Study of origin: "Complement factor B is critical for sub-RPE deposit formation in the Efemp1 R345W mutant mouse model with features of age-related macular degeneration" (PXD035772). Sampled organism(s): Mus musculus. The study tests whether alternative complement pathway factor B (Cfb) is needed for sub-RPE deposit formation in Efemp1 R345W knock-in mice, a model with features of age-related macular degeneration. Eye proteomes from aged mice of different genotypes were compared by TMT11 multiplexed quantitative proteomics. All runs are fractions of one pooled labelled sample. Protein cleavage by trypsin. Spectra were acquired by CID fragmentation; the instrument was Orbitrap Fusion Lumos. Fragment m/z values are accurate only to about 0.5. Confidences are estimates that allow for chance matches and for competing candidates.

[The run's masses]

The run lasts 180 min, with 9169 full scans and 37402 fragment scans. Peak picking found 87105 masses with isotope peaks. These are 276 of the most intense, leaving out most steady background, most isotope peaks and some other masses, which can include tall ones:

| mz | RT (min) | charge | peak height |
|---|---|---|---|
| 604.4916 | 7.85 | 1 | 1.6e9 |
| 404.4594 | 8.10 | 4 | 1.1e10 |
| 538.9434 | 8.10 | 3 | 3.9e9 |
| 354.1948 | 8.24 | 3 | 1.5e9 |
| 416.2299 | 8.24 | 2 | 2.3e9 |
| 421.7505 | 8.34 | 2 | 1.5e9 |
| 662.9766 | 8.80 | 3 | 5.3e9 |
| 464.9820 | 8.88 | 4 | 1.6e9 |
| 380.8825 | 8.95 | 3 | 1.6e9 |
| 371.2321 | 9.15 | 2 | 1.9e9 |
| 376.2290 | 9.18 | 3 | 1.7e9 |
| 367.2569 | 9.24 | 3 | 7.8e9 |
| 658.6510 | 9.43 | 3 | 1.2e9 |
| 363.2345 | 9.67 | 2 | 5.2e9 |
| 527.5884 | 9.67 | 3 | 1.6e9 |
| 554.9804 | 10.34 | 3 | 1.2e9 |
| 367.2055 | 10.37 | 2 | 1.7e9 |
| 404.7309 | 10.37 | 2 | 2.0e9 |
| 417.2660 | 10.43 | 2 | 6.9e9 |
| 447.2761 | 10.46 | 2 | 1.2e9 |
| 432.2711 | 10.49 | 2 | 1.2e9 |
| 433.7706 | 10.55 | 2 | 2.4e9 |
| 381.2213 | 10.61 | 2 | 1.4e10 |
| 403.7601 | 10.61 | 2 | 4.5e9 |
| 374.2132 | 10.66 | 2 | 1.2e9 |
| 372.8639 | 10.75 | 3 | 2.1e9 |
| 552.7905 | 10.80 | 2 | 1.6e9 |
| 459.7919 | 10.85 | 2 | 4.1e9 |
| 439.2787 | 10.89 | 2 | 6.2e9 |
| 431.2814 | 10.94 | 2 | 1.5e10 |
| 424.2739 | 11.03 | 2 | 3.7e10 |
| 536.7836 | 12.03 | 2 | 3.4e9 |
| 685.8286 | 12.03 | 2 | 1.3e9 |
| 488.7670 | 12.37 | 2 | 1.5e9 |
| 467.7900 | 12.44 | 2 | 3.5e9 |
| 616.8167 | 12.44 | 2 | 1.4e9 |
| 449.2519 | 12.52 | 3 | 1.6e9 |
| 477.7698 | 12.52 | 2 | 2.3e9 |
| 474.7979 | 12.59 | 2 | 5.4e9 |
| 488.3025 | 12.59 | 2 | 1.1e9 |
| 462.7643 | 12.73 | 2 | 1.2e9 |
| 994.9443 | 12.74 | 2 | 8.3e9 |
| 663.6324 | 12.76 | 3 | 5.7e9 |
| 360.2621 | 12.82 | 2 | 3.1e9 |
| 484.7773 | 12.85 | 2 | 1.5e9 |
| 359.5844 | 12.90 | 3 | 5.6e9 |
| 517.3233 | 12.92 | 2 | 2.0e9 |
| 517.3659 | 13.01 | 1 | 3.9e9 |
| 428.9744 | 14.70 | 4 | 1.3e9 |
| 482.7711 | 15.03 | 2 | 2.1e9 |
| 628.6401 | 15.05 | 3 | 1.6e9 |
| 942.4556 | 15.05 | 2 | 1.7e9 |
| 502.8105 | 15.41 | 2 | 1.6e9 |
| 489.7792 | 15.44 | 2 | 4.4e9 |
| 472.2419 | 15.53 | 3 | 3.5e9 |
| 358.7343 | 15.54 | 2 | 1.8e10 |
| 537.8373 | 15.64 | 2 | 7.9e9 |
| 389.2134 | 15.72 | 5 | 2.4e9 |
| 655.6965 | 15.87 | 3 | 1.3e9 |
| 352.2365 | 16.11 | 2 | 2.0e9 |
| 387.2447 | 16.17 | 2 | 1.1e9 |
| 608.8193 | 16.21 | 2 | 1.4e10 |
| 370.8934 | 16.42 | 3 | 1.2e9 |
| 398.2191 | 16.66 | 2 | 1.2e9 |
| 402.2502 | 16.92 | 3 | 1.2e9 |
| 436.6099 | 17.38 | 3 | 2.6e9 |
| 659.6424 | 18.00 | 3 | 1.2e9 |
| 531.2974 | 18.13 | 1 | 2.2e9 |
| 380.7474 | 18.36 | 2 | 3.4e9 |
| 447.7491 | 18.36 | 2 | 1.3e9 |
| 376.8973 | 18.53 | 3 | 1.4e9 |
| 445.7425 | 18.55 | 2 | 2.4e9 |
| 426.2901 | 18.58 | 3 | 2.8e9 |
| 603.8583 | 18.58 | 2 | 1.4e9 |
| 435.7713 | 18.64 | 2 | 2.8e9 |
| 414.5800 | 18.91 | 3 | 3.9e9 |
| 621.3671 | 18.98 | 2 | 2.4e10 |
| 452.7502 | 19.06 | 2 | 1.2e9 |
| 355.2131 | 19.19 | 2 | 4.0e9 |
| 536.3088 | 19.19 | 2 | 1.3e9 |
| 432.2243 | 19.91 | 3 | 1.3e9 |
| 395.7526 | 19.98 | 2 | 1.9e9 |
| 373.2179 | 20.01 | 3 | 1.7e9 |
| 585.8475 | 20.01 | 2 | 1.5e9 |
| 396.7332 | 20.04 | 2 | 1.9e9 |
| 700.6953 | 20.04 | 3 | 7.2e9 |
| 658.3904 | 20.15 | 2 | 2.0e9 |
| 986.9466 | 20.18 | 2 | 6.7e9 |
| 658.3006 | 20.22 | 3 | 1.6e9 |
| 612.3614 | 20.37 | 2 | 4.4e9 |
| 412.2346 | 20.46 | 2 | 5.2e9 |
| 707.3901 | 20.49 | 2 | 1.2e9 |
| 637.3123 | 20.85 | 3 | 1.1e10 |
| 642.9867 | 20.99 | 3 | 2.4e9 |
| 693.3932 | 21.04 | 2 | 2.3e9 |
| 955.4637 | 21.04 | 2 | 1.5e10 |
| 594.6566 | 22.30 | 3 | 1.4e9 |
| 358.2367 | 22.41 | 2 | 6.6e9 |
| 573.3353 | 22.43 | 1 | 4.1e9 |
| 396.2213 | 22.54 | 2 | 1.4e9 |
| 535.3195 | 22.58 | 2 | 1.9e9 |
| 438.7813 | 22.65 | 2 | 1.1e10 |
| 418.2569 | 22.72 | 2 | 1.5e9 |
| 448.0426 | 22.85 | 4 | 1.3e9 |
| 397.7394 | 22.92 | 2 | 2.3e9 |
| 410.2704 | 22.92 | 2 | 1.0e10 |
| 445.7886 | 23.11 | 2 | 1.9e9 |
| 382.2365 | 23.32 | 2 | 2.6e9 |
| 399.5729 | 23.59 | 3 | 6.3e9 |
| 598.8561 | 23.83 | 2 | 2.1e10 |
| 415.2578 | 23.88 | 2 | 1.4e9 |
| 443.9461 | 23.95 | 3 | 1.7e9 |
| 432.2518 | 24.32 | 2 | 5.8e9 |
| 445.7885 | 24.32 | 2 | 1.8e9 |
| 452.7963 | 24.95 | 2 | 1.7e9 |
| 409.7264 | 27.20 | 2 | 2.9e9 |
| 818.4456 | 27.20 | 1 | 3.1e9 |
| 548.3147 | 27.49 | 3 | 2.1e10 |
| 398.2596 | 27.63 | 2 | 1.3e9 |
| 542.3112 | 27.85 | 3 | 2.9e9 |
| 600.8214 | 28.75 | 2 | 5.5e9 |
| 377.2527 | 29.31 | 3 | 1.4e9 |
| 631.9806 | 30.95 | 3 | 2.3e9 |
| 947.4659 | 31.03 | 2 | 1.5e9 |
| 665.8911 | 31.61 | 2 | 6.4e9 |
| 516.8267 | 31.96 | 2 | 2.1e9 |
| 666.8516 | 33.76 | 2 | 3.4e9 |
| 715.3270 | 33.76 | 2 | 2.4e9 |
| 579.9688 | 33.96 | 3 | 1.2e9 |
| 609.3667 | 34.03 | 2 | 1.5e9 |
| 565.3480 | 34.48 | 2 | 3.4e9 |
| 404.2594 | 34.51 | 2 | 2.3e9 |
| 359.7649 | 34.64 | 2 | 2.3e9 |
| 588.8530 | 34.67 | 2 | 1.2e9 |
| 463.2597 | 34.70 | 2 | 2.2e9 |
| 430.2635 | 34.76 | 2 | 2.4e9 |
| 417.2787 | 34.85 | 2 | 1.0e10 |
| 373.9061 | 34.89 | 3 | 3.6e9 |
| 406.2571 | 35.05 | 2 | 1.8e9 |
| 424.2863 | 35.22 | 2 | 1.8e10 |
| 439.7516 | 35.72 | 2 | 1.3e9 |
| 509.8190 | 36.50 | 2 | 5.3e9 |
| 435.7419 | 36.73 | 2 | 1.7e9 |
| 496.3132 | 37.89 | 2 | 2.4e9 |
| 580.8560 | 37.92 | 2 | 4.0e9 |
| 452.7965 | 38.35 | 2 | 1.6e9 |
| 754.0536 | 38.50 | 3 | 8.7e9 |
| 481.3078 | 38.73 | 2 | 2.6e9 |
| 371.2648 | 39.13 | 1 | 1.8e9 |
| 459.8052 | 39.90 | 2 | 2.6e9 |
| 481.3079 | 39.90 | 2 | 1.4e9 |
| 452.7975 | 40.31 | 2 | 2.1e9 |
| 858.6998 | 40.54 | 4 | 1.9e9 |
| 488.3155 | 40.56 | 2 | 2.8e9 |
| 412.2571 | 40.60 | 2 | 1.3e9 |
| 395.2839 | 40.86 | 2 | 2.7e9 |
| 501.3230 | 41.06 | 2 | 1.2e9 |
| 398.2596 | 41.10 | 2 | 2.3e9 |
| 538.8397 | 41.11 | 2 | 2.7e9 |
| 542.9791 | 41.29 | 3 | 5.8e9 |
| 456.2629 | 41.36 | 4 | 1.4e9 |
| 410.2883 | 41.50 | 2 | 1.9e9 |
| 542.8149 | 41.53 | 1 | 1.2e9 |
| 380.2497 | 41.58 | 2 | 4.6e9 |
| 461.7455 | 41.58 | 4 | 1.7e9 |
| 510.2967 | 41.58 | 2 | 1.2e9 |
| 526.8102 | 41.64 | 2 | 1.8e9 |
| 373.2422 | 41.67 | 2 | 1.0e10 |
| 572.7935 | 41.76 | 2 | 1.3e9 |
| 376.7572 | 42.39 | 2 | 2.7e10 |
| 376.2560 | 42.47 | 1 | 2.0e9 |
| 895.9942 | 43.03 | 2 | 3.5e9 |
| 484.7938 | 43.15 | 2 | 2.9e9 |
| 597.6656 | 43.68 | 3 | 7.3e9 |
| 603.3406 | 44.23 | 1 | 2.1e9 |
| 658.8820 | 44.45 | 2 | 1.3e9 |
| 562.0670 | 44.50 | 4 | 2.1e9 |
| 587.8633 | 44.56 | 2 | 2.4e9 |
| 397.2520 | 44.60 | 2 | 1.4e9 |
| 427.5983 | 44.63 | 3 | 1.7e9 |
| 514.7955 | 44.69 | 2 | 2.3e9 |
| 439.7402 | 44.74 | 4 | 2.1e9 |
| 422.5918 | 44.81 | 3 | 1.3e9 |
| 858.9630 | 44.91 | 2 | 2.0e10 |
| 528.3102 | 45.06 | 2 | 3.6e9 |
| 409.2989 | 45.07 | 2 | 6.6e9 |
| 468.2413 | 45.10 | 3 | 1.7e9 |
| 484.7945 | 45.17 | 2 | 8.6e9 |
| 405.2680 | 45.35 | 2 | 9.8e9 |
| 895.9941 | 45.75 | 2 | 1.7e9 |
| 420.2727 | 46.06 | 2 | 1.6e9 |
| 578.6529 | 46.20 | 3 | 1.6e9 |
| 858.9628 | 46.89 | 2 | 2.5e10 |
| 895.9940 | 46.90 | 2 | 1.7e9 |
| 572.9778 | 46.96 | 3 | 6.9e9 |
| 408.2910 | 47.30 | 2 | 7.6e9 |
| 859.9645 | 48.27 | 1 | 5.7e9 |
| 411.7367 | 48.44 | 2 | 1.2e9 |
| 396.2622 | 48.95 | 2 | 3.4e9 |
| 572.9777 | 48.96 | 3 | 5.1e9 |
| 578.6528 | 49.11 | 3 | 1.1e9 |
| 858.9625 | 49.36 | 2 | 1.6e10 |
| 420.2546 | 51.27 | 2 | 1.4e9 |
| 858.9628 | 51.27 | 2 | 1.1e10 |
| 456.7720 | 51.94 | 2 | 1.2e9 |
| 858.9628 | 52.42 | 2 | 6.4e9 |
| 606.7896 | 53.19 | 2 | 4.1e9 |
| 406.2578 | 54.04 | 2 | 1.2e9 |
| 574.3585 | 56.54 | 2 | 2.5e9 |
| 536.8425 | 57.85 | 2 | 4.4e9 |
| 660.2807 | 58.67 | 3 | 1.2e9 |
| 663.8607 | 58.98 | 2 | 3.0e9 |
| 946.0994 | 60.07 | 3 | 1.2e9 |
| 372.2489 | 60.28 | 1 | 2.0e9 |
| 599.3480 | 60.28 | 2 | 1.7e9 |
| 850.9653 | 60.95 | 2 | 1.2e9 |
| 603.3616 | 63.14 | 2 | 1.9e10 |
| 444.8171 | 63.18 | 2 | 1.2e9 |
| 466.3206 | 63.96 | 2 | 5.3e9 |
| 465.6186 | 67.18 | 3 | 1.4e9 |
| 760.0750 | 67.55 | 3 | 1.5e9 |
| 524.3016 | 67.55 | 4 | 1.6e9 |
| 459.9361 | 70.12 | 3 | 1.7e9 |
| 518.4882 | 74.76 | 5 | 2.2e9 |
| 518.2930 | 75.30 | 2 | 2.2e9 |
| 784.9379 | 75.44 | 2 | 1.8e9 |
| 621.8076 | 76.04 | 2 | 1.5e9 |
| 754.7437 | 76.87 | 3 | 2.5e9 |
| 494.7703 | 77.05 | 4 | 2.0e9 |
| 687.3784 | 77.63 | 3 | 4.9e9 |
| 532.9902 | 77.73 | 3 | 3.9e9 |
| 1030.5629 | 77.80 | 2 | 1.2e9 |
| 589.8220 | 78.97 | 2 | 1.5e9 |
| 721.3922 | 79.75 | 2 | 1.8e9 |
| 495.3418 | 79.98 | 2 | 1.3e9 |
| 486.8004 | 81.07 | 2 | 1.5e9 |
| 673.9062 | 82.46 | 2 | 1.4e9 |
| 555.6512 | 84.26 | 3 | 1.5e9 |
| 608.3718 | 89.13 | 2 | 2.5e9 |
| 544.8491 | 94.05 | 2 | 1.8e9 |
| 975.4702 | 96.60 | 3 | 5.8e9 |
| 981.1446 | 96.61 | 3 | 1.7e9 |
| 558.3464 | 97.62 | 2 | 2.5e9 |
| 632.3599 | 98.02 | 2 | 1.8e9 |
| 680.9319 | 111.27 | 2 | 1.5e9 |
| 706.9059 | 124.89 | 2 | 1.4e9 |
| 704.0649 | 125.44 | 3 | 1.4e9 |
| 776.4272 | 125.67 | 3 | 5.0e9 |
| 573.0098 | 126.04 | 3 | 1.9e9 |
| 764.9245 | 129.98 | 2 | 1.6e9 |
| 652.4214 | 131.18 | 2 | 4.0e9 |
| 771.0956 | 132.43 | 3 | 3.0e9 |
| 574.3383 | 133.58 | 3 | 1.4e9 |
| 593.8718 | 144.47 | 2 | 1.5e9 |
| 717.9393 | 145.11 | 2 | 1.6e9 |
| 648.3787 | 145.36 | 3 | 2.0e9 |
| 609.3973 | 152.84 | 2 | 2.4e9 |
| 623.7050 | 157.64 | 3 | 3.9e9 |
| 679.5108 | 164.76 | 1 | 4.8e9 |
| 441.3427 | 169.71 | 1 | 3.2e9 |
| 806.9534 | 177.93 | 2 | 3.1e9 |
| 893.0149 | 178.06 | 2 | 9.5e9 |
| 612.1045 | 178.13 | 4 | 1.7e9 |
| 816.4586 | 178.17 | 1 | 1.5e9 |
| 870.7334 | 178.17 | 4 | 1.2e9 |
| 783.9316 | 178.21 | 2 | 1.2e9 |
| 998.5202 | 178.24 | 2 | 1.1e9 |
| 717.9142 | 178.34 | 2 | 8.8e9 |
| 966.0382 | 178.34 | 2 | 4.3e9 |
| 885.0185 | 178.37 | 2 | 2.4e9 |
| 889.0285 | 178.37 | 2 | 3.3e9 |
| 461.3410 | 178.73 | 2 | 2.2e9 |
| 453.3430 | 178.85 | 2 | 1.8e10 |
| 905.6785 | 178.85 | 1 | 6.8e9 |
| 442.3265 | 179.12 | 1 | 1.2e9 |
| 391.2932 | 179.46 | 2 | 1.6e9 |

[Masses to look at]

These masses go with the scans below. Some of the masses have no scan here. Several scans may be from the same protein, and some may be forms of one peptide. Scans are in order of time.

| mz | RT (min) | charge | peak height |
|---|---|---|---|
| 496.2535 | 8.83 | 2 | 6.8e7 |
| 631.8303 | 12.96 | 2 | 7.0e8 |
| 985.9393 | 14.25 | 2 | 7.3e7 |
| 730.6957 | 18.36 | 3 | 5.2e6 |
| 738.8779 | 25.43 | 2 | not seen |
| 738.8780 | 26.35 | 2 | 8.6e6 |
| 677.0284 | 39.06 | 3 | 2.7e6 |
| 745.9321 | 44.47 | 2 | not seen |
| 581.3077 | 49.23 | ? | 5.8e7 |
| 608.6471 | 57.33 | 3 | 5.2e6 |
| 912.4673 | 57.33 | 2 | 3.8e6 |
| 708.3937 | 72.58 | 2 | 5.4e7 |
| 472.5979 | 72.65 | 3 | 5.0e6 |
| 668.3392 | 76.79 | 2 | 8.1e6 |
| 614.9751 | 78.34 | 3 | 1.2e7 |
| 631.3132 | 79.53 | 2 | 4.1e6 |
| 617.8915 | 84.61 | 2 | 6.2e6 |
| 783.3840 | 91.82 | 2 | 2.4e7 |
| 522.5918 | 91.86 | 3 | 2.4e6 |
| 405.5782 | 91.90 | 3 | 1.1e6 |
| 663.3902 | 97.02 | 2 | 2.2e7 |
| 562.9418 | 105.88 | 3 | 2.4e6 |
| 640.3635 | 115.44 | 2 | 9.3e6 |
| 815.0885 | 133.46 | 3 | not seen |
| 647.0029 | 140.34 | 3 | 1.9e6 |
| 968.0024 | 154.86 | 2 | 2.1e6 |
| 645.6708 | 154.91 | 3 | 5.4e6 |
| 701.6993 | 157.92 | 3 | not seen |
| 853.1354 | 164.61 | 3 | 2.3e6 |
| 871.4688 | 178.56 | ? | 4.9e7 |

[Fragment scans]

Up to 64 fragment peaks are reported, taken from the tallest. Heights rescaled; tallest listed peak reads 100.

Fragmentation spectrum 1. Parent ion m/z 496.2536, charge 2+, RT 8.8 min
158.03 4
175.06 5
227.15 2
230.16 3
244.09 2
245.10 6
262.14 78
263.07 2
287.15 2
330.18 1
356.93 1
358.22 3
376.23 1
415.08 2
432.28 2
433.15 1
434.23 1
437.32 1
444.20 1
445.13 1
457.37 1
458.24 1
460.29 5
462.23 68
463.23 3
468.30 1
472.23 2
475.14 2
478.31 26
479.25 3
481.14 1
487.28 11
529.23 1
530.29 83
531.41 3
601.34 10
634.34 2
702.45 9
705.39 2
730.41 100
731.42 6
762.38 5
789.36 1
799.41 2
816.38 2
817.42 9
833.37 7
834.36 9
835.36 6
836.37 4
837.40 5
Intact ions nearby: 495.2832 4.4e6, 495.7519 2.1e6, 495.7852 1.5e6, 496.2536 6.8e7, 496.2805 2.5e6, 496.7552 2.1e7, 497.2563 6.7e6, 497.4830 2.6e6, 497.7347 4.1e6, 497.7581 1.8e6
Proposed sequence: [TMT6plex]-GAGDAESR (confidence 0.99)
From: 14-3-3 protein sigma (Sfn, O70456)
Fragment matches: 158.03 = y1-17 | 175.06 = y1 | 244.09 = y2-18 | 245.10 = y2-17 | 262.14 = y2 | 358.22 = b2 | 462.23 = y4 | 463.23 = y4 13C | 487.28 = p-18^2+ | 530.29 = b4 | 531.41 = b4 13C | 601.34 = b5 | 634.34 = y6 | 702.45 = a6 | 730.41 = b6 | 731.42 = b6 13C | 817.42 = b7

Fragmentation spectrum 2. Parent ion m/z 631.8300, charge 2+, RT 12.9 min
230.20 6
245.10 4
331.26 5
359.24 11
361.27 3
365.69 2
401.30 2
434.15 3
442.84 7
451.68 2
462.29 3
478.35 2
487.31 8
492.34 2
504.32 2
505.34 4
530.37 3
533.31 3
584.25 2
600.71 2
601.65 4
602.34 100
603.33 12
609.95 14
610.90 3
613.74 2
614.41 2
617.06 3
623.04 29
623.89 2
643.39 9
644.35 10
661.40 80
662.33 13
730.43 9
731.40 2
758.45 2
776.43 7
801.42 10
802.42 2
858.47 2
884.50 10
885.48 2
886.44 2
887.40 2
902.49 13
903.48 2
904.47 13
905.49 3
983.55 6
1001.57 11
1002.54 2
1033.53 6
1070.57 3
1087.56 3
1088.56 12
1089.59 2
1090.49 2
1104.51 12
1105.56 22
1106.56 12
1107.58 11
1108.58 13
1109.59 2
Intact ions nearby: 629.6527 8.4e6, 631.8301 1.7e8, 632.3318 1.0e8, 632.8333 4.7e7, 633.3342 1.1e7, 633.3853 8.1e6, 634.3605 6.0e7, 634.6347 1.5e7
Proposed sequence: [TMT6plex]-EQDQATVSR (confidence 0.99)
From: Envoplakin (Evpl, Q9D952)
Fragment matches: 245.10 = y2-17 | 359.24 = b1 | 361.27 = y3 | 462.29 = y4 | 487.31 = b2 | 533.31 = y5 | 602.34 = b3 | 603.33 = b3 13C | 623.04 = p-18^2+ | 643.39 = y6-18 | 644.35 = y6-17 | 661.40 = y6 | 662.33 = y6 13C | 730.43 = b4 | 731.40 = b4 13C | 758.45 = y7-18 | 776.43 = y7 | 801.42 = b5 | 802.42 = b5 13C | 884.50 = b6-18 | 886.44 = y8-18 | 887.40 = y8-17 | 902.49 = b6 | 903.48 = b6 13C | 904.47 = y8 | 905.49 = y8 13C | 983.55 = b7-18 | 1001.57 = b7 | 1002.54 = b7 13C | 1070.57 = b8-18 | 1088.56 = b8 | 1089.59 = b8 13C

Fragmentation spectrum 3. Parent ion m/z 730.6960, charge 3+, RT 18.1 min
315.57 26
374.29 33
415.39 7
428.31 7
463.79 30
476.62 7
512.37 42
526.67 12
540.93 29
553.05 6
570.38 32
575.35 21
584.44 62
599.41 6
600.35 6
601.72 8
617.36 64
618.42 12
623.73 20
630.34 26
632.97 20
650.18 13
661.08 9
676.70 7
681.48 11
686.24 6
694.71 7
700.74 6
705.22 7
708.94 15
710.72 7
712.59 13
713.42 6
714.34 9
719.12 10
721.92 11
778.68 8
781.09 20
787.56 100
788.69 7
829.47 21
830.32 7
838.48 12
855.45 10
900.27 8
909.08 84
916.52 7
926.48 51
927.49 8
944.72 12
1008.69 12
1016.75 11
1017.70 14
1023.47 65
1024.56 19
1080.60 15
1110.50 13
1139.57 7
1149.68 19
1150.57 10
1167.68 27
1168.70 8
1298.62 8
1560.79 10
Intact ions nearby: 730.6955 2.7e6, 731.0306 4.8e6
Proposed sequence: [TMT6plex]-ERDPAGPQSPPPDQDAQR (confidence 0.99)
From: Tyrosine-protein phosphatase non-receptor type 13 (Ptpn13, Q64512)
Fragment matches: 374.29 = y3 | 415.39 = y7^2+ | 428.31 = b6^2+ | 463.79 = y8^2+ | 512.37 = y9^2+ | 540.93 = b8^2+ | 575.35 = b9-18^2+ | 584.44 = b9^2+ | 599.41 = y5-18 | 600.35 = y5-17 | 617.36 = y5 | 618.42 = y5 13C | 630.34 = b3 | 632.97 = b10^2+ | 681.48 = b11^2+ | 714.34 = y6-18 | 778.68 = b13-18^2+ | 781.09 = y15^2+ | 787.56 = b13^2+ | 829.47 = y7 | 830.32 = y7 13C | 838.48 = y16^2+ or b6-17 | 855.45 = b6 | 909.08 = b15^2+ | 916.52 = y17^2+ | 926.48 = y8 | 927.49 = y8 13C | 944.72 = b16^2+ | 1008.69 = b17^2+ | 1023.47 = y9 | 1024.56 = y9 13C | 1080.60 = b8 | 1110.50 = y10 | 1149.68 = b9-18 | 1150.57 = b9-18 13C | 1167.68 = b9 | 1168.70 = b9 13C | 1560.79 = y15

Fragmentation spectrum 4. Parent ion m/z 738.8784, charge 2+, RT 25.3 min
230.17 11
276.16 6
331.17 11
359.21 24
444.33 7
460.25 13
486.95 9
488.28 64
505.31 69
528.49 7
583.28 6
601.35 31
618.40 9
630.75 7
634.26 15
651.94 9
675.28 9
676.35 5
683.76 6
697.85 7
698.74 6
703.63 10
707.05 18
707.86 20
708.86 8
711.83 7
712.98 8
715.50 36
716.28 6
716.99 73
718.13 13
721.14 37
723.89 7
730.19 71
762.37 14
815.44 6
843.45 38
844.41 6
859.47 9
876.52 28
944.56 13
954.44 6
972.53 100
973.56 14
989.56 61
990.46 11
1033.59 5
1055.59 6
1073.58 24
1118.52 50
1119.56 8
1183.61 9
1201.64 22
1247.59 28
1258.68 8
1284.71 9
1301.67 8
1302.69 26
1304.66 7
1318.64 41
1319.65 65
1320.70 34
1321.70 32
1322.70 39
Proposed sequence: [TMT6plex]-EELNQETQTR (confidence 0.99)
From: Envoplakin (Evpl, Q9D952)
Fragment matches: 276.16 = y2 | 331.17 = a1 | 359.21 = b1 | 460.25 = a2 | 488.28 = b2 | 505.31 = y4 | 583.28 = b3-18 | 601.35 = b3 | 634.26 = y5 | 715.50 = b4 | 730.19 = p-18^2+ | 762.37 = y6 | 815.44 = a5 | 843.45 = b5 | 844.41 = b5 13C | 859.47 = y7-17 | 876.52 = y7 | 944.56 = a6 | 954.44 = b6-18 | 972.53 = b6 | 973.56 = b6 13C | 989.56 = y8 | 990.46 = y8 13C | 1055.59 = b7-18 | 1073.58 = b7 | 1118.52 = y9 | 1119.56 = y9 13C | 1183.61 = b8-18 | 1201.64 = b8 | 1284.71 = b9-18 | 1302.69 = b9

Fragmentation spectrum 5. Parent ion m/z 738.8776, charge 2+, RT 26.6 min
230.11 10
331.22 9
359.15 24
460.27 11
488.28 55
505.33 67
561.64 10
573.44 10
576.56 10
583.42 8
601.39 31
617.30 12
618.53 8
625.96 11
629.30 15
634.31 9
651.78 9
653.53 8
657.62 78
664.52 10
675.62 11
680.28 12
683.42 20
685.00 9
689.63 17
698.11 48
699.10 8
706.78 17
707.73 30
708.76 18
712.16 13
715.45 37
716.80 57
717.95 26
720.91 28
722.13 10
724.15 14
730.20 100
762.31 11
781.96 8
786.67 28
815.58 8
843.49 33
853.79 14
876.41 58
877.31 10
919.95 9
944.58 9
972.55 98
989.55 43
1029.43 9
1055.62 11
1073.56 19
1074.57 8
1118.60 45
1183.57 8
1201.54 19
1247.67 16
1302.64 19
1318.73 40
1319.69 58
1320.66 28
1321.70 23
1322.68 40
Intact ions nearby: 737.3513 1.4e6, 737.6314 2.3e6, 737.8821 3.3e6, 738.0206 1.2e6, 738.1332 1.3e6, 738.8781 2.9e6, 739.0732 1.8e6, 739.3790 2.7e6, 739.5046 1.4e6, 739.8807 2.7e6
The same precursor as scan 4. Shared peaks include scan 4's b8, b9, y4, y5, y6, y7, y8 and y9.
Proposed sequence: [TMT6plex]-EELNQETQTR (confidence 0.99)
From: Envoplakin (Evpl, Q9D952)
Fragment matches: 331.22 = a1 | 359.15 = b1 | 460.27 = a2 | 488.28 = b2 | 505.33 = y4 | 573.44 = a3 | 583.42 = b3-18 | 601.39 = b3 | 617.30 = y5-17 | 634.31 = y5 | 715.45 = b4 | 730.20 = p-18^2+ | 762.31 = y6 | 843.49 = b5 | 876.41 = y7 | 877.31 = y7 13C | 972.55 = b6 | 989.55 = y8 | 1055.62 = b7-18 | 1073.56 = b7 | 1074.57 = b7 13C | 1118.60 = y9 | 1183.57 = b8-18 | 1201.54 = b8 | 1302.64 = b9

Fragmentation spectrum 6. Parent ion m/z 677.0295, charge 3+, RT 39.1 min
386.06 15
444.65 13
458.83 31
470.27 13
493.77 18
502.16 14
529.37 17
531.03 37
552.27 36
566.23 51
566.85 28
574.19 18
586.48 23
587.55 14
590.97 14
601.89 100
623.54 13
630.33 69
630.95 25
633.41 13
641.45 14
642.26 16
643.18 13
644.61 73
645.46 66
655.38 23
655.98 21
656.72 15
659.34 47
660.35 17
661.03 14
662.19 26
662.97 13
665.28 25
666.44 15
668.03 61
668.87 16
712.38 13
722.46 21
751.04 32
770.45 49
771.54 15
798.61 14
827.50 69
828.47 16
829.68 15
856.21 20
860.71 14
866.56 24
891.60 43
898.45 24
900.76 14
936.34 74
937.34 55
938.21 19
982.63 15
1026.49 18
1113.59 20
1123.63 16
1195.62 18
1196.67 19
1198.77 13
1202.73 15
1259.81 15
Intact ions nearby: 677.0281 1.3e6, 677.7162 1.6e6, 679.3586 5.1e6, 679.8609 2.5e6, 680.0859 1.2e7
Proposed sequence: no confident match

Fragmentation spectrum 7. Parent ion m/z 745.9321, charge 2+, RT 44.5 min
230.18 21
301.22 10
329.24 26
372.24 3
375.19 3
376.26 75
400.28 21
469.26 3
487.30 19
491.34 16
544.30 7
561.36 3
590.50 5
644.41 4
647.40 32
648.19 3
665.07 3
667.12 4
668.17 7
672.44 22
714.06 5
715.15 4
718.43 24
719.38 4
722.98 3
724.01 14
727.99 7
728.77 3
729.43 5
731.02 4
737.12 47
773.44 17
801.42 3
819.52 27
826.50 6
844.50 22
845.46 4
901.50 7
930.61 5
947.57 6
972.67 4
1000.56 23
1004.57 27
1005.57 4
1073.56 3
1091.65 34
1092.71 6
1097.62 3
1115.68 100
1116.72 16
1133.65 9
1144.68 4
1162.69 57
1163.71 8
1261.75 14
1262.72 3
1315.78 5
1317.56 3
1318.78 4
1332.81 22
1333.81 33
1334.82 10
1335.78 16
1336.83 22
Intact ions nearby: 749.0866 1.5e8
Proposed sequence: [TMT6plex]-VASGQTAGVDK[TMT6plex] (confidence 0.99)
From: Echinoderm microtubule-associated protein-like 3 (Eml3, Q8VC03)
Fragment matches: 301.22 = a1 | 329.24 = b1 | 372.24 = a2 | 376.26 = y1 | 400.28 = b2 | 469.26 = b3-18 | 487.30 = b3 | 491.34 = y2 | 544.30 = b4 | 590.50 = y3 | 644.41 = a5 | 647.40 = y4 | 672.44 = b5 | 718.43 = y5 | 719.38 = y5 13C | 737.12 = p-18^2+ | 773.44 = b6 | 801.42 = y6-18 | 819.52 = y6 | 826.50 = b7-18 | 844.50 = b7 | 845.46 = b7 13C | 901.50 = b8 | 930.61 = y7-17 | 947.57 = y7 | 972.67 = a9 | 1000.56 = b9 | 1004.57 = y8 | 1005.57 = y8 13C | 1073.56 = y9-18 | 1091.65 = y9 | 1092.71 = y9 13C | 1097.62 = b10-18 | 1115.68 = b10 | 1116.72 = b10 13C | 1144.68 = y10-18 | 1162.69 = y10 | 1163.71 = y10 13C

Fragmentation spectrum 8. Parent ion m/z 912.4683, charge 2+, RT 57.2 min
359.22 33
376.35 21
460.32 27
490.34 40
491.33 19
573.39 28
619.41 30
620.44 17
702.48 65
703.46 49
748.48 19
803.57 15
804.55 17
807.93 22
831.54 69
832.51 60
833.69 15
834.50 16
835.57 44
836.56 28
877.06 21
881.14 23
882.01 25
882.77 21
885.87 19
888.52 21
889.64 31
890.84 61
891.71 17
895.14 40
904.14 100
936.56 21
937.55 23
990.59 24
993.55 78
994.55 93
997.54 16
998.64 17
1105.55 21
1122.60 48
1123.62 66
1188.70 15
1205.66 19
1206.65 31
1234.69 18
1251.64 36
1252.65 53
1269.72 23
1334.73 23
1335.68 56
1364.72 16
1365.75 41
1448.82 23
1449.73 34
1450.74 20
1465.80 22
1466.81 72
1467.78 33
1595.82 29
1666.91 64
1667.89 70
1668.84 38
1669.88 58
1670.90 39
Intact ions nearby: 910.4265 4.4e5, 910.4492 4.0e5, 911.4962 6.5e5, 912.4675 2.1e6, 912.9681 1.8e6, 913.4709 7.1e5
Proposed sequence: [TMT6plex]-ETLEEGTSEENK[TMT6plex] (confidence 0.99)
From: General transcription factor IIIC, polypeptide 3 (Gtf3c3, Q3TMP1)
Fragment matches: 359.22 = b1 | 376.35 = y1 | 460.32 = b2 | 490.34 = y2 | 573.39 = b3 | 619.41 = y3 | 702.48 = b4 | 748.48 = y4 | 803.57 = a5 | 831.54 = b5 | 835.57 = y5 | 836.56 = y5 13C | 888.52 = b6 | 936.56 = y6 | 993.55 = y7 | 1105.55 = y8-17 | 1122.60 = y8 | 1205.66 = b9 | 1234.69 = y9-17 | 1251.64 = y9 | 1334.73 = b10 | 1364.72 = y10 | 1448.82 = b11 or y11-17 | 1465.80 = y11

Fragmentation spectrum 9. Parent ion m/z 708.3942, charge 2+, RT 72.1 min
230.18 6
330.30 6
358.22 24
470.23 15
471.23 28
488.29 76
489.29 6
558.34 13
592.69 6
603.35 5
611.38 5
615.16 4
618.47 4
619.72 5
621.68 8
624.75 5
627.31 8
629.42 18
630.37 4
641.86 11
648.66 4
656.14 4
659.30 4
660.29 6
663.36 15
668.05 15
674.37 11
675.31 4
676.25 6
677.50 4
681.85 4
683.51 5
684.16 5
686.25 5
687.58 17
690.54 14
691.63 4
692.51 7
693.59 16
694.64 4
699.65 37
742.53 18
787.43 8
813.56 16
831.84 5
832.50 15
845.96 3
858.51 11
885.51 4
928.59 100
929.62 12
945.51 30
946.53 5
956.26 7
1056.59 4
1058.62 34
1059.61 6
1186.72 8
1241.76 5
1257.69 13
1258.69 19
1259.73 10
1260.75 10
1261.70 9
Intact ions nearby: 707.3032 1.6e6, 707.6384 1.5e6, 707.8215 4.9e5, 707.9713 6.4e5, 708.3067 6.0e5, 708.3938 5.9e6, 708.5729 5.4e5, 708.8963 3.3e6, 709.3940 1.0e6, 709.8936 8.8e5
Proposed sequence: [TMT6plex]-QLSALADQQGR (confidence 0.99)
From: Envoplakin (Evpl, Q9D952)
Fragment matches: 330.30 = a1 | 358.22 = b1 | 470.23 = y4-18 | 471.23 = y4-17 or b2 | 488.29 = y4 | 489.29 = y4 13C | 558.34 = b3 | 603.35 = y5 | 611.38 = b4-18 | 629.42 = b4 | 630.37 = b4 13C | 674.37 = y6 | 675.31 = y6 13C | 699.65 = p-18^2+ | 742.53 = b5 | 787.43 = y7 | 813.56 = b6 | 858.51 = y8 | 928.59 = b7 | 929.62 = b7 13C | 945.51 = y9 | 946.53 = y9 13C | 1056.59 = b8 | 1058.62 = y10 | 1059.61 = y10 13C | 1241.76 = b10

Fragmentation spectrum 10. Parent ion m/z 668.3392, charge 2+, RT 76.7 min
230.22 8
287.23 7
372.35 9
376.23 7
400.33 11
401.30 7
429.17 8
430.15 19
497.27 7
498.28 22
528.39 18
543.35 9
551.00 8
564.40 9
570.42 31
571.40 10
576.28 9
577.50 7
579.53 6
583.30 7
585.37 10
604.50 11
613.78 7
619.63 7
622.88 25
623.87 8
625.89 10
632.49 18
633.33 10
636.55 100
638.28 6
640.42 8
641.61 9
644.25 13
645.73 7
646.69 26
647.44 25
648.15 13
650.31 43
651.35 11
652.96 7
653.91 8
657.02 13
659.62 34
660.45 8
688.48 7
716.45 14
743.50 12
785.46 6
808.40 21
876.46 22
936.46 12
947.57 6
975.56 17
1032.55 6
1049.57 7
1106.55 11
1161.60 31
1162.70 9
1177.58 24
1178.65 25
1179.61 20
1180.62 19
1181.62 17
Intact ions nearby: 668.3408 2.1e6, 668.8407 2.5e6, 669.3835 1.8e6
Proposed sequence: [TMT6plex]-GLQGMC[Carbamidomethyl]VGER (confidence 0.99)
From: Peptidyl-prolyl cis-trans isomerase FKBP10 (Fkbp10, Q61576)
Fragment matches: 372.35 = a2 | 376.23 = y6^2+ | 400.33 = b2 | 528.39 = b3 | 585.37 = b4 | 659.62 = p-18^2+ | 688.48 = a5 | 716.45 = b5 | 808.40 = y7 | 876.46 = b6 | 936.46 = y8 | 947.57 = a7 | 975.56 = b7 | 1049.57 = y9 | 1161.60 = b9 | 1162.70 = b9 13C

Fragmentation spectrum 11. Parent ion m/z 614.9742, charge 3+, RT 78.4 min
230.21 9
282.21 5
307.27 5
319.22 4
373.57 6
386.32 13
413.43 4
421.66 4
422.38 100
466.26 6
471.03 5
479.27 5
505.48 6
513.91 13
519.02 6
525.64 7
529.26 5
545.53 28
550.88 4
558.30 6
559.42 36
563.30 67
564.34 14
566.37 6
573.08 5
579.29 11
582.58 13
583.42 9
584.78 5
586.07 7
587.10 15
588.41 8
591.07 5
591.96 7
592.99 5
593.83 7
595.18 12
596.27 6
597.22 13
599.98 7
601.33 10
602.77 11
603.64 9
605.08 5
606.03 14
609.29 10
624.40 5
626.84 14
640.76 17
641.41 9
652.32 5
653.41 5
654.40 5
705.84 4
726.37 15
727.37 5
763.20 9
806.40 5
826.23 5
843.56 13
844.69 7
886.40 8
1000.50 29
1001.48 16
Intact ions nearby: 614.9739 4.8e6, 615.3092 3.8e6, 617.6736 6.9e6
Proposed sequence: [TMT6plex]-RGVVSDNC[Carbamidomethyl]YPFSGR (confidence 0.99)
From: Tubulointerstitial nephritis antigen-like (Tinagl1, Q99JR5)
Fragment matches: 282.21 = y5^2+ | 319.22 = y3 | 386.32 = b1 | 422.38 = b6^2+ | 466.26 = y4 | 479.27 = b7^2+ | 558.30 = y9^2+ | 559.42 = b8^2+ | 563.30 = y5 | 564.34 = y5 13C | 609.29 = p-18^3+ | 624.40 = b4-17 | 640.76 = b9^2+ | 641.41 = b4 | 726.37 = y6 | 727.37 = y6 13C | 763.20 = b11^2+ | 806.40 = b12^2+ | 843.56 = b6 | 844.69 = b6 13C | 886.40 = y7 | 1000.50 = y8 | 1001.48 = y8 13C

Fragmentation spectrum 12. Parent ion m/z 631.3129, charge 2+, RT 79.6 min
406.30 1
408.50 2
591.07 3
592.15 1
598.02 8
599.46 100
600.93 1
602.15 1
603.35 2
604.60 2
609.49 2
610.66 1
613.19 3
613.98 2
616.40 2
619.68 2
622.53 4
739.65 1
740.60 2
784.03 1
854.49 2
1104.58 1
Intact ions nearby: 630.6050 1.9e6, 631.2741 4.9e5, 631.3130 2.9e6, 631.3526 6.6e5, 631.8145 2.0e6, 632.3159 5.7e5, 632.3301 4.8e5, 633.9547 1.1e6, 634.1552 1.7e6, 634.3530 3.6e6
Proposed sequence: [TMT6plex]-GFASM[Oxidation]FSNR (confidence 0.90)
From: Acyl-coenzyme A thioesterase 11 (Acot11, Q8VHQ9)
Fragment matches: 622.53 = p-18^2+

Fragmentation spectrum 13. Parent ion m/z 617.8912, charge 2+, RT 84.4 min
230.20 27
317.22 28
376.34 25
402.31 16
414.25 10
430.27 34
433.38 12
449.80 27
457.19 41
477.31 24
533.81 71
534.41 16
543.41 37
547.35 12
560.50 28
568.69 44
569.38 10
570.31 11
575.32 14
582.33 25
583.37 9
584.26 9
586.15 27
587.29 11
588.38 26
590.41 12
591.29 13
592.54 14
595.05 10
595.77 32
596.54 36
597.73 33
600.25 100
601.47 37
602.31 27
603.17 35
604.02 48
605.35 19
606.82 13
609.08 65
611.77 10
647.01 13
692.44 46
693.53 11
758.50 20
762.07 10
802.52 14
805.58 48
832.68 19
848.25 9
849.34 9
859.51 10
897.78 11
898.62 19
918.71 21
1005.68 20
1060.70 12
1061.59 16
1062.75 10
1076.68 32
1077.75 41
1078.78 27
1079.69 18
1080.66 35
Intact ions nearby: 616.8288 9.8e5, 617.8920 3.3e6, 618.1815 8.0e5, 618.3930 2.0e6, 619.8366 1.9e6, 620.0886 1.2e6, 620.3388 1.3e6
Proposed sequence: [TMT6plex]-SILSQTK[TMT6plex] (confidence 0.99)
From: Tyrosine-protein phosphatase non-receptor type 13 (Ptpn13, Q64512)
Fragment matches: 317.22 = b1 | 376.34 = y1 | 402.31 = a2 | 430.27 = b2 | 477.31 = y2 | 543.41 = b3 | 588.38 = y3-17 | 605.35 = y3 | 609.08 = p-18^2+ | 692.44 = y4 | 693.53 = y4 13C | 758.50 = b5 | 805.58 = y5 | 859.51 = b6 | 918.71 = y6

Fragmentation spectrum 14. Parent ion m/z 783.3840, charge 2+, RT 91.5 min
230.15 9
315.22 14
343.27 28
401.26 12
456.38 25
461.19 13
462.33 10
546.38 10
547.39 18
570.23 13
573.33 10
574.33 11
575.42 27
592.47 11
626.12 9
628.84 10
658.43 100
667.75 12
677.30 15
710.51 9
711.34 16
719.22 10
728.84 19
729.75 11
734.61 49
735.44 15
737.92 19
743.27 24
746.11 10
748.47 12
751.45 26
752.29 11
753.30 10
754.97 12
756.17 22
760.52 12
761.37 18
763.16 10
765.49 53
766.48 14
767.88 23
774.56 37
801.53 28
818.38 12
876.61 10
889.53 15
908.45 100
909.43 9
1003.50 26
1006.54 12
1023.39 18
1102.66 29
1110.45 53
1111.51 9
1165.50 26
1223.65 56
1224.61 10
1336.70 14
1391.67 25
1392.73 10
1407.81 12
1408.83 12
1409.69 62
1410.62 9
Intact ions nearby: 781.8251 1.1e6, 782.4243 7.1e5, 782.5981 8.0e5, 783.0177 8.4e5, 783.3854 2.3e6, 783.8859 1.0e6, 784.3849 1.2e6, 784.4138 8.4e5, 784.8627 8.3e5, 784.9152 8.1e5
Proposed sequence: [TMT6plex]-LLSDC[Carbamidomethyl]ANVC[Carbamidomethyl]ER (confidence 0.99)
From: Beta-crystallin A2 (Cryba2, Q9JJV1)
Fragment matches: 315.22 = a1 | 343.27 = b1 | 456.38 = b2 | 658.43 = b4 | 677.30 = y5 | 748.47 = y6 | 774.56 = p-18^2+ | 818.38 = b5 | 889.53 = b6 | 908.45 = y7 | 909.43 = y7 13C | 1003.50 = b7 | 1023.39 = y8 | 1102.66 = b8 | 1110.45 = y9 | 1111.51 = y9 13C | 1223.65 = y10 | 1224.61 = y10 13C | 1391.67 = b10 | 1392.73 = b10 13C

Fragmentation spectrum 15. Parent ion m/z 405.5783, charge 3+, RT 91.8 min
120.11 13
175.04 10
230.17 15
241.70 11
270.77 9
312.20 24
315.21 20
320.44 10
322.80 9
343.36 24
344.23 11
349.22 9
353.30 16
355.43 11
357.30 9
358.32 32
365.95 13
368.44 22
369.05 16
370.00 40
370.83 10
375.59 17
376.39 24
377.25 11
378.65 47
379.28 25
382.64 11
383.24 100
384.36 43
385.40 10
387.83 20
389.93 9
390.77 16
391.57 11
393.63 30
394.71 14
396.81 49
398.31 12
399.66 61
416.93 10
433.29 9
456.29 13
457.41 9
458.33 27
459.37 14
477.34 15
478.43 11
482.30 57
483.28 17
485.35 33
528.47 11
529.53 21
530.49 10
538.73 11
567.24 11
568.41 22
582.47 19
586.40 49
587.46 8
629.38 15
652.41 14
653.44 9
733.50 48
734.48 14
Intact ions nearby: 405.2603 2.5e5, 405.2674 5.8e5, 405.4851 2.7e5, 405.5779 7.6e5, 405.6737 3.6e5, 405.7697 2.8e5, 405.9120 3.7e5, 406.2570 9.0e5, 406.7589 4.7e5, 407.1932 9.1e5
Proposed sequence: [TMT6plex]-ALATFVAHR (confidence 0.99)
From: Acyl-coenzyme A thioesterase 11 (Acot11, Q8VHQ9)
Fragment matches: 120.11 = F immonium | 175.04 = y1 | 241.70 = y4^2+ | 312.20 = y2 | 315.21 = y5^2+ | 358.32 = b5-18^2+ | 365.95 = y6^2+ | 383.24 = y3 | 399.66 = p-18^3+ | 416.93 = b6^2+ | 482.30 = y4 | 483.28 = y4 13C | 485.35 = b3 | 568.41 = b4-18 | 586.40 = b4 | 587.46 = b4 13C | 629.38 = y5 | 733.50 = b5 | 734.48 = b5 13C

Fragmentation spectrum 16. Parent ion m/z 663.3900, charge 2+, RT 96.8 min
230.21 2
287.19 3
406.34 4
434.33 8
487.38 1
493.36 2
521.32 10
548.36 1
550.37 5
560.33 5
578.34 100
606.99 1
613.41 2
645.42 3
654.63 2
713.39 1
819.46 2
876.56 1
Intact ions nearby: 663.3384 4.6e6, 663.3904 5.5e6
Proposed sequence: [TMT6plex]-ANVVPEALQR (confidence 0.90)
From: [F-actin]-monooxygenase MICAL1 (Mical1, Q8VDP3)
Fragment matches: 487.38 = y4

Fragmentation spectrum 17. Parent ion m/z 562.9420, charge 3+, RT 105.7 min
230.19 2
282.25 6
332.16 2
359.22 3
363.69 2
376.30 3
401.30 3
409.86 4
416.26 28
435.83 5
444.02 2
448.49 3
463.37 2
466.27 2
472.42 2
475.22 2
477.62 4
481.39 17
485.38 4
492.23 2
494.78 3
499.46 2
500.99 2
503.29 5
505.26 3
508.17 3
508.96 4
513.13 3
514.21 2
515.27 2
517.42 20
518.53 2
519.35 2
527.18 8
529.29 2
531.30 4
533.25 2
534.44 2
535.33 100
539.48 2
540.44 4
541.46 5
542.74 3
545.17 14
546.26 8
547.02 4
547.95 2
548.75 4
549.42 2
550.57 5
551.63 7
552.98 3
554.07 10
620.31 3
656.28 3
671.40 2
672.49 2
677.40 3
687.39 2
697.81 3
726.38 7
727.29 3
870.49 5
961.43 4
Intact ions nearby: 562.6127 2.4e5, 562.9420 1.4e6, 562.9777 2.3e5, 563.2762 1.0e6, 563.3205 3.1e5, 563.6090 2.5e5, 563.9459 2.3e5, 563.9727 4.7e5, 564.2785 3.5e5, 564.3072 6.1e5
Relative to scan 11, this peptide measures about 156.10 Da lighter. Recurring here: scan 11's y4 and y6. Moved by the same mass, divided by the ion's charge: scan 11's b4 to 485.38 (b3 here), b6 to 687.39 (b5 here), b8^2+ to 481.39 (b7^2+ here).
Proposed sequence: [TMT6plex]-GVVSDNC[Carbamidomethyl]YPFSGR (confidence 0.80)
From: Tubulointerstitial nephritis antigen-like (Tinagl1, Q99JR5), if the peptide is right
Fragment matches: 363.69 = y6^2+ | 466.27 = y4 | 481.39 = b7^2+ | 485.38 = b3 | 545.17 = y5-18 | 554.07 = b8-18^2+ | 687.39 = b5 | 726.38 = y6 | 727.29 = y6 13C | 961.43 = b7

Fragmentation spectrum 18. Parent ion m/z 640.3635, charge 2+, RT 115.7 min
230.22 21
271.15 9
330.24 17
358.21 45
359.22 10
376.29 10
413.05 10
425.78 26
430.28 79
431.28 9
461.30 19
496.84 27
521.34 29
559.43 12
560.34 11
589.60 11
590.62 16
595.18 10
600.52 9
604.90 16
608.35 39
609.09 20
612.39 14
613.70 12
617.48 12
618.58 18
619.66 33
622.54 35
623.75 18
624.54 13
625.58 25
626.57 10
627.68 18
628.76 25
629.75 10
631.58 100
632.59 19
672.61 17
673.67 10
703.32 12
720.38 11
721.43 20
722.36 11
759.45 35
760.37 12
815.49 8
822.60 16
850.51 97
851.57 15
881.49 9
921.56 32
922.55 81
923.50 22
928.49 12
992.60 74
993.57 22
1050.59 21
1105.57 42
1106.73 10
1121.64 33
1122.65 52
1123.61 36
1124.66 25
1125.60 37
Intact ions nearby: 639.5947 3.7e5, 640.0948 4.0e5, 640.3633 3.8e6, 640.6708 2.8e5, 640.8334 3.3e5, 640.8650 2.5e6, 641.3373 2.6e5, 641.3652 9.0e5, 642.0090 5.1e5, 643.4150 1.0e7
Proposed sequence: [TMT6plex]-QYSIEAALR (confidence 0.99)
From: Envoplakin (Evpl, Q9D952)
Fragment matches: 330.24 = a1 | 358.21 = b1 | 430.28 = y4 | 431.28 = y4 13C | 521.34 = b2 | 559.43 = y5 | 608.35 = b3 | 631.58 = p-18^2+ | 721.43 = b4 | 722.36 = b4 13C | 759.45 = y7 | 760.37 = y7 13C | 850.51 = b5 | 851.57 = b5 13C | 921.56 = b6 | 922.55 = y8 | 923.50 = y8 13C | 992.60 = b7 | 993.57 = b7 13C | 1105.57 = b8 | 1106.73 = b8 13C

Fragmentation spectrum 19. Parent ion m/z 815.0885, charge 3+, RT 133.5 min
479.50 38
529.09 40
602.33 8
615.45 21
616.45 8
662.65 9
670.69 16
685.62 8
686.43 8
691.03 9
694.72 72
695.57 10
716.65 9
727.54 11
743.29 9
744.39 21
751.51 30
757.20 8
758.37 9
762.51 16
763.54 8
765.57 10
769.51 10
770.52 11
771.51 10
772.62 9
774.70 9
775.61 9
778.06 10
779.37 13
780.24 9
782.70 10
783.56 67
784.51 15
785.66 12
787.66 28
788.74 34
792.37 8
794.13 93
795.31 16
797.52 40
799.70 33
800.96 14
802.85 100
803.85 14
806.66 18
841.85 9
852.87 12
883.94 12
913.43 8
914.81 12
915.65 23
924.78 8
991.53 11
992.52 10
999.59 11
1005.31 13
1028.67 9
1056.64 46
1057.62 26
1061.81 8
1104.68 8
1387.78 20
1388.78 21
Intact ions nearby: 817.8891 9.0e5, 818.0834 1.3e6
Proposed sequence: [TMT6plex]-VQHSFEVPGELTQM[Oxidation]PTIER (confidence 0.90)
From: Caspase-12 (Casp12, O08736)
Fragment matches: 479.50 = b6^2+ | 529.09 = b7^2+ | 615.45 = y5 | 616.45 = y5 13C | 670.69 = b10^2+ | 694.72 = y12^2+ | 762.51 = y6 | 763.54 = y6 13C | 799.70 = y14-18^2+ | 841.85 = b13^2+ | 991.53 = y8 | 1005.31 = b16-18^2+ | 1056.64 = b7 | 1057.62 = b7 13C | 1061.81 = b17-18^2+ | 1104.68 = y9 | 1387.78 = y12 | 1388.78 = y12 13C

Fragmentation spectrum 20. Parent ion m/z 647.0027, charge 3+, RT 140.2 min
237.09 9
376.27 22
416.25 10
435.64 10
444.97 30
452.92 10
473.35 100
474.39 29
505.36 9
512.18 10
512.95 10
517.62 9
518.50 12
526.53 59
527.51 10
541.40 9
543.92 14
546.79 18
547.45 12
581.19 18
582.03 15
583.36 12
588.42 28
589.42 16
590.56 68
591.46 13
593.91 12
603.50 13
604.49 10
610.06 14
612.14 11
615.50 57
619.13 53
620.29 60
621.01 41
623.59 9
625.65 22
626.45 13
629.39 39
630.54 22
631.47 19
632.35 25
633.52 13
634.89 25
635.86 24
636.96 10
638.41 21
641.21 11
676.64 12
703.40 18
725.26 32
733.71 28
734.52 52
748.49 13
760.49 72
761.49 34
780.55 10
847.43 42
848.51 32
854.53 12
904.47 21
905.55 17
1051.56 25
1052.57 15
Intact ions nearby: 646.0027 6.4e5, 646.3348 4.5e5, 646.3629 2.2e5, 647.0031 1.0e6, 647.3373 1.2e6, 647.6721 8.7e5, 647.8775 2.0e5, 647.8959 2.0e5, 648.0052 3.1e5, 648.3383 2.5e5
Proposed sequence: [TMT6plex]-QW[Trp->Kynurenin]ADIGFQGDDPK[TMT6plex] (confidence 0.75)
From: ELMO domain-containing protein 2 (Elmod2, Q8BGF6), if the peptide is right
Fragment matches: 376.27 = y1 | 444.97 = y6^2+ | 452.92 = b6^2+ | 473.35 = y2 | 474.39 = y2 13C | 518.50 = y7^2+ | 526.53 = b7^2+ | 546.79 = y8^2+ | 588.42 = y3 | 590.56 = b8^2+ | 603.50 = y9^2+ | 619.13 = b9^2+ | 641.21 = p-18^3+ | 676.64 = b10^2+ | 703.40 = y4 | 760.49 = y5 | 761.49 = y5 13C | 847.43 = b5 | 904.47 = b6 | 1051.56 = b7 | 1052.57 = b7 13C

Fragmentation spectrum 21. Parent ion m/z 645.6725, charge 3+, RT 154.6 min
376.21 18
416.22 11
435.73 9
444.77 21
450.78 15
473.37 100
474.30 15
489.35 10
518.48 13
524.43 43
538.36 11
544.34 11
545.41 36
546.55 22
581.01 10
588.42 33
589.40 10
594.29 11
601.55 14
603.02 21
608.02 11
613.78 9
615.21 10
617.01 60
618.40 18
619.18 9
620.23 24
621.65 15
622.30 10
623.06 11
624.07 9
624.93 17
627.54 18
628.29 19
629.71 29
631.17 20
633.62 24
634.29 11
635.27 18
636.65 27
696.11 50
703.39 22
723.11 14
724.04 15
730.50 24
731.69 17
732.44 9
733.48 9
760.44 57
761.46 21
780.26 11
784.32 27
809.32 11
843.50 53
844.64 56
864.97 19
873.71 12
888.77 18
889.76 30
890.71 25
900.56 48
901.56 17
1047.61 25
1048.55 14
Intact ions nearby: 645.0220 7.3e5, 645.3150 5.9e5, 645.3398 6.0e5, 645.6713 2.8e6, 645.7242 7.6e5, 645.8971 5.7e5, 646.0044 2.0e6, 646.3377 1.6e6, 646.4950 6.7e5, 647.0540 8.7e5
Proposed sequence: [TMT6plex]-QWADIGFQGDDPK[TMT6plex] (confidence 0.99)
From: ELMO domain-containing protein 2 (Elmod2, Q8BGF6)
Fragment matches: 376.21 = y1 | 444.77 = y6^2+ | 450.78 = b6^2+ | 473.37 = y2 | 474.30 = y2 13C | 518.48 = y7^2+ | 524.43 = b7^2+ | 544.34 = b2 | 588.42 = y3 | 589.40 = y3 13C | 617.01 = b9^2+ | 696.11 = y11^2+ | 703.39 = y4 | 730.50 = b4 | 760.44 = y5 | 761.46 = y5 13C | 843.50 = b5 | 900.56 = b6 | 901.56 = b6 13C | 1047.61 = b7 | 1048.55 = b7 13C

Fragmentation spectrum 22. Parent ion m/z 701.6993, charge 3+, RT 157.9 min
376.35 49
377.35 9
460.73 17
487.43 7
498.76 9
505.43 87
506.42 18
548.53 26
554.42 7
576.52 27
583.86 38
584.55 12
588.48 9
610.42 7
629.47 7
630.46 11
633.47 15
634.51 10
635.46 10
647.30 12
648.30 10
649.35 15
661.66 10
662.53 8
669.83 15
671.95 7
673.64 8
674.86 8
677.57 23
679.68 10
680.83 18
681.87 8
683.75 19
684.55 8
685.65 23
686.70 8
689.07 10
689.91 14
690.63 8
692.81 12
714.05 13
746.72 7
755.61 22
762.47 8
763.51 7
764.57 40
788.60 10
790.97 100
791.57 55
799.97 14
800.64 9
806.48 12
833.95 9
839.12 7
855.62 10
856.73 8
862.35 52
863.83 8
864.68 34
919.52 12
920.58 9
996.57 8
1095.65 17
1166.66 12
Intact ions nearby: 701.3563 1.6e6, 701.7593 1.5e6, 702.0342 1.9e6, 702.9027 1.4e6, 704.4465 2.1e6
Proposed sequence: [TMT6plex]-AFVDNYGVAMETAEK[TMT6plex] (confidence 0.99)
From: Breakpoint cluster region protein (Bcr, Q6PAJ1)
Fragment matches: 376.35 = y1 | 377.35 = y1 13C | 487.43 = y2-18 | 498.76 = b7^2+ | 505.43 = y2 | 506.42 = y2 13C | 548.53 = b8^2+ | 554.42 = y8^2+ | 576.52 = y3 | 583.86 = b9^2+ | 649.35 = b10^2+ | 677.57 = y4 | 714.05 = b11^2+ | 755.61 = b12-18^2+ | 764.57 = b12^2+ | 790.97 = b13-18^2+ | 799.97 = b13^2+ | 806.48 = y5 | 855.62 = b14-18^2+ | 864.68 = b14^2+ | 919.52 = y6-18 | 996.57 = b7 | 1095.65 = b8 | 1166.66 = b9

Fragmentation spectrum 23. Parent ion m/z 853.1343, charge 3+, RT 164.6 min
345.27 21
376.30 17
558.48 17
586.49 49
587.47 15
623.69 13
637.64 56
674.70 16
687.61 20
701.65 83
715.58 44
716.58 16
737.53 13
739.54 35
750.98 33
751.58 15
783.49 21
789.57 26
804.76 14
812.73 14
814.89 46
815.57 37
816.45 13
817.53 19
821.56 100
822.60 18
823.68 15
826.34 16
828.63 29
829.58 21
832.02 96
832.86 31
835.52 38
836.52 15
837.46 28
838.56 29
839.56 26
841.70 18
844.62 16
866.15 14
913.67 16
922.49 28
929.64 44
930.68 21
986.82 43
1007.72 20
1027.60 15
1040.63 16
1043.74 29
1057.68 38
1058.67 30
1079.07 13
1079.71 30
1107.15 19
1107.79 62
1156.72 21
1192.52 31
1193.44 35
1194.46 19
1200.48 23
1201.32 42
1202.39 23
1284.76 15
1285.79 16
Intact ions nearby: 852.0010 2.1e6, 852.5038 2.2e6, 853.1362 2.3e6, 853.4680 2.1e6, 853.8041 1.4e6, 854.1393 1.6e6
Proposed sequence: [TMT6plex]-DGRPFLQTEQVQTLEGGAILR (confidence 0.99)
From: Hemicentin-1 (Hmcn1, D3YXG0)
Fragment matches: 345.27 = b1 | 558.48 = b3 | 586.49 = y6 | 587.47 = y6 13C | 637.64 = b9^2+ | 701.65 = b10^2+ | 715.58 = y7 | 716.58 = y7 13C | 750.98 = b11^2+ | 814.89 = b12^2+ | 828.63 = y8 | 929.64 = y9 | 930.68 = y9 13C | 986.82 = b15^2+ | 1043.74 = b7 | 1057.68 = y10 | 1058.67 = y10 13C | 1079.07 = b18^2+ or y19^2+ | 1107.15 = y20^2+ | 1156.72 = y11 | 1192.52 = b20^2+ | 1284.76 = y12

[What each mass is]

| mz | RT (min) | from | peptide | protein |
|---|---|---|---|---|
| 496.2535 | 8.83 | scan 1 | [TMT6plex]-GAGDAESR | Sfn |
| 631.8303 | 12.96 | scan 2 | [TMT6plex]-EQDQATVSR | Evpl |
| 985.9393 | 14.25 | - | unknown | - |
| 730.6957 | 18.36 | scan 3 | [TMT6plex]-ERDPAGPQSPPPDQDAQR | Ptpn13 |
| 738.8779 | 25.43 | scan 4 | [TMT6plex]-EELNQETQTR | Evpl |
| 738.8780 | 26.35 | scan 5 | [TMT6plex]-EELNQETQTR | Evpl |
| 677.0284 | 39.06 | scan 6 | unknown | - |
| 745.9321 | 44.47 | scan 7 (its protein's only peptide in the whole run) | [TMT6plex]-VASGQTAGVDK[TMT6plex] | Eml3 (rests on one peptide) |
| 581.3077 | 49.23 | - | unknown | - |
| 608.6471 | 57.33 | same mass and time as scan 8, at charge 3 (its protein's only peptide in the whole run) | [TMT6plex]-ETLEEGTSEENK[TMT6plex] | Gtf3c3 (rests on one peptide) |
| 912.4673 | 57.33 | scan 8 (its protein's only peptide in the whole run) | [TMT6plex]-ETLEEGTSEENK[TMT6plex] | Gtf3c3 (rests on one peptide) |
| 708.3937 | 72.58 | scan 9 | [TMT6plex]-QLSALADQQGR | Evpl |
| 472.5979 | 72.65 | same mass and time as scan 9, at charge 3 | [TMT6plex]-QLSALADQQGR | Evpl |
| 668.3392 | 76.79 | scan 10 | [TMT6plex]-GLQGMC[Carbamidomethyl]VGER | Fkbp10 |
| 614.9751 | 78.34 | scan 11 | [TMT6plex]-RGVVSDNC[Carbamidomethyl]YPFSGR | Tinagl1 |
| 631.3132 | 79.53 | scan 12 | [TMT6plex]-GFASM[Oxidation]FSNR | Acot11 |
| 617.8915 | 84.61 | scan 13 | [TMT6plex]-SILSQTK[TMT6plex] | Ptpn13 |
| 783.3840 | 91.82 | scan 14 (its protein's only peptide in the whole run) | [TMT6plex]-LLSDC[Carbamidomethyl]ANVC[Carbamidomethyl]ER | Cryba2 (rests on one peptide) |
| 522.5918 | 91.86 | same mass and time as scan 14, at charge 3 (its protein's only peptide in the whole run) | [TMT6plex]-LLSDC[Carbamidomethyl]ANVC[Carbamidomethyl]ER | Cryba2 (rests on one peptide) |
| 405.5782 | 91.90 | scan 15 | [TMT6plex]-ALATFVAHR | Acot11 |
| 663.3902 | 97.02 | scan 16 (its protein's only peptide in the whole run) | [TMT6plex]-ANVVPEALQR | Mical1 (rests on one peptide) |
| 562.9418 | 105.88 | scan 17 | [TMT6plex]-GVVSDNC[Carbamidomethyl]YPFSGR (uncertain) | Tinagl1, if the peptide is right |
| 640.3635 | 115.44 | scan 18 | [TMT6plex]-QYSIEAALR | Evpl |
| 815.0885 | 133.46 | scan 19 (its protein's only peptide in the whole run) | [TMT6plex]-VQHSFEVPGELTQM[Oxidation]PTIER | Casp12 (rests on one peptide) |
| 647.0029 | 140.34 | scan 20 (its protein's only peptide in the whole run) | [TMT6plex]-QW[Trp->Kynurenin]ADIGFQGDDPK[TMT6plex] (uncertain) | Elmod2, if the peptide is right (rests on one peptide) |
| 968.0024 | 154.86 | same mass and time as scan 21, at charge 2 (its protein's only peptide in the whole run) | [TMT6plex]-QWADIGFQGDDPK[TMT6plex] | Elmod2 (rests on one peptide) |
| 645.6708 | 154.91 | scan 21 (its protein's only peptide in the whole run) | [TMT6plex]-QWADIGFQGDDPK[TMT6plex] | Elmod2 (rests on one peptide) |
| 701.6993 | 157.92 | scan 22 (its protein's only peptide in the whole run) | [TMT6plex]-AFVDNYGVAMETAEK[TMT6plex] | Bcr (rests on one peptide) |
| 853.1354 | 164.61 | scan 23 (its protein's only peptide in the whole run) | [TMT6plex]-DGRPFLQTEQVQTLEGGAILR | Hmcn1 (rests on one peptide) |
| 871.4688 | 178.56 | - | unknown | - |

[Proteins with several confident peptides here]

- Scans 2, 4, 5, 9 and 18: 4 peptides of Envoplakin (Evpl, Q9D952). These scans cover residues 238-248, 801-809, 1670-1679 and 1747-1755 of its 2035 residues.
- Scans 3 and 13: 2 peptides of Tyrosine-protein phosphatase non-receptor type 13 (Ptpn13, Q64512). These scans cover residues 550-556 and 1448-1465 of its 2453 residues.
- Scans 12 and 15: 2 peptides of Acyl-coenzyme A thioesterase 11 (Acot11, Q8VHQ9). These scans cover residues 12-20 and 147-155 of its 594 residues.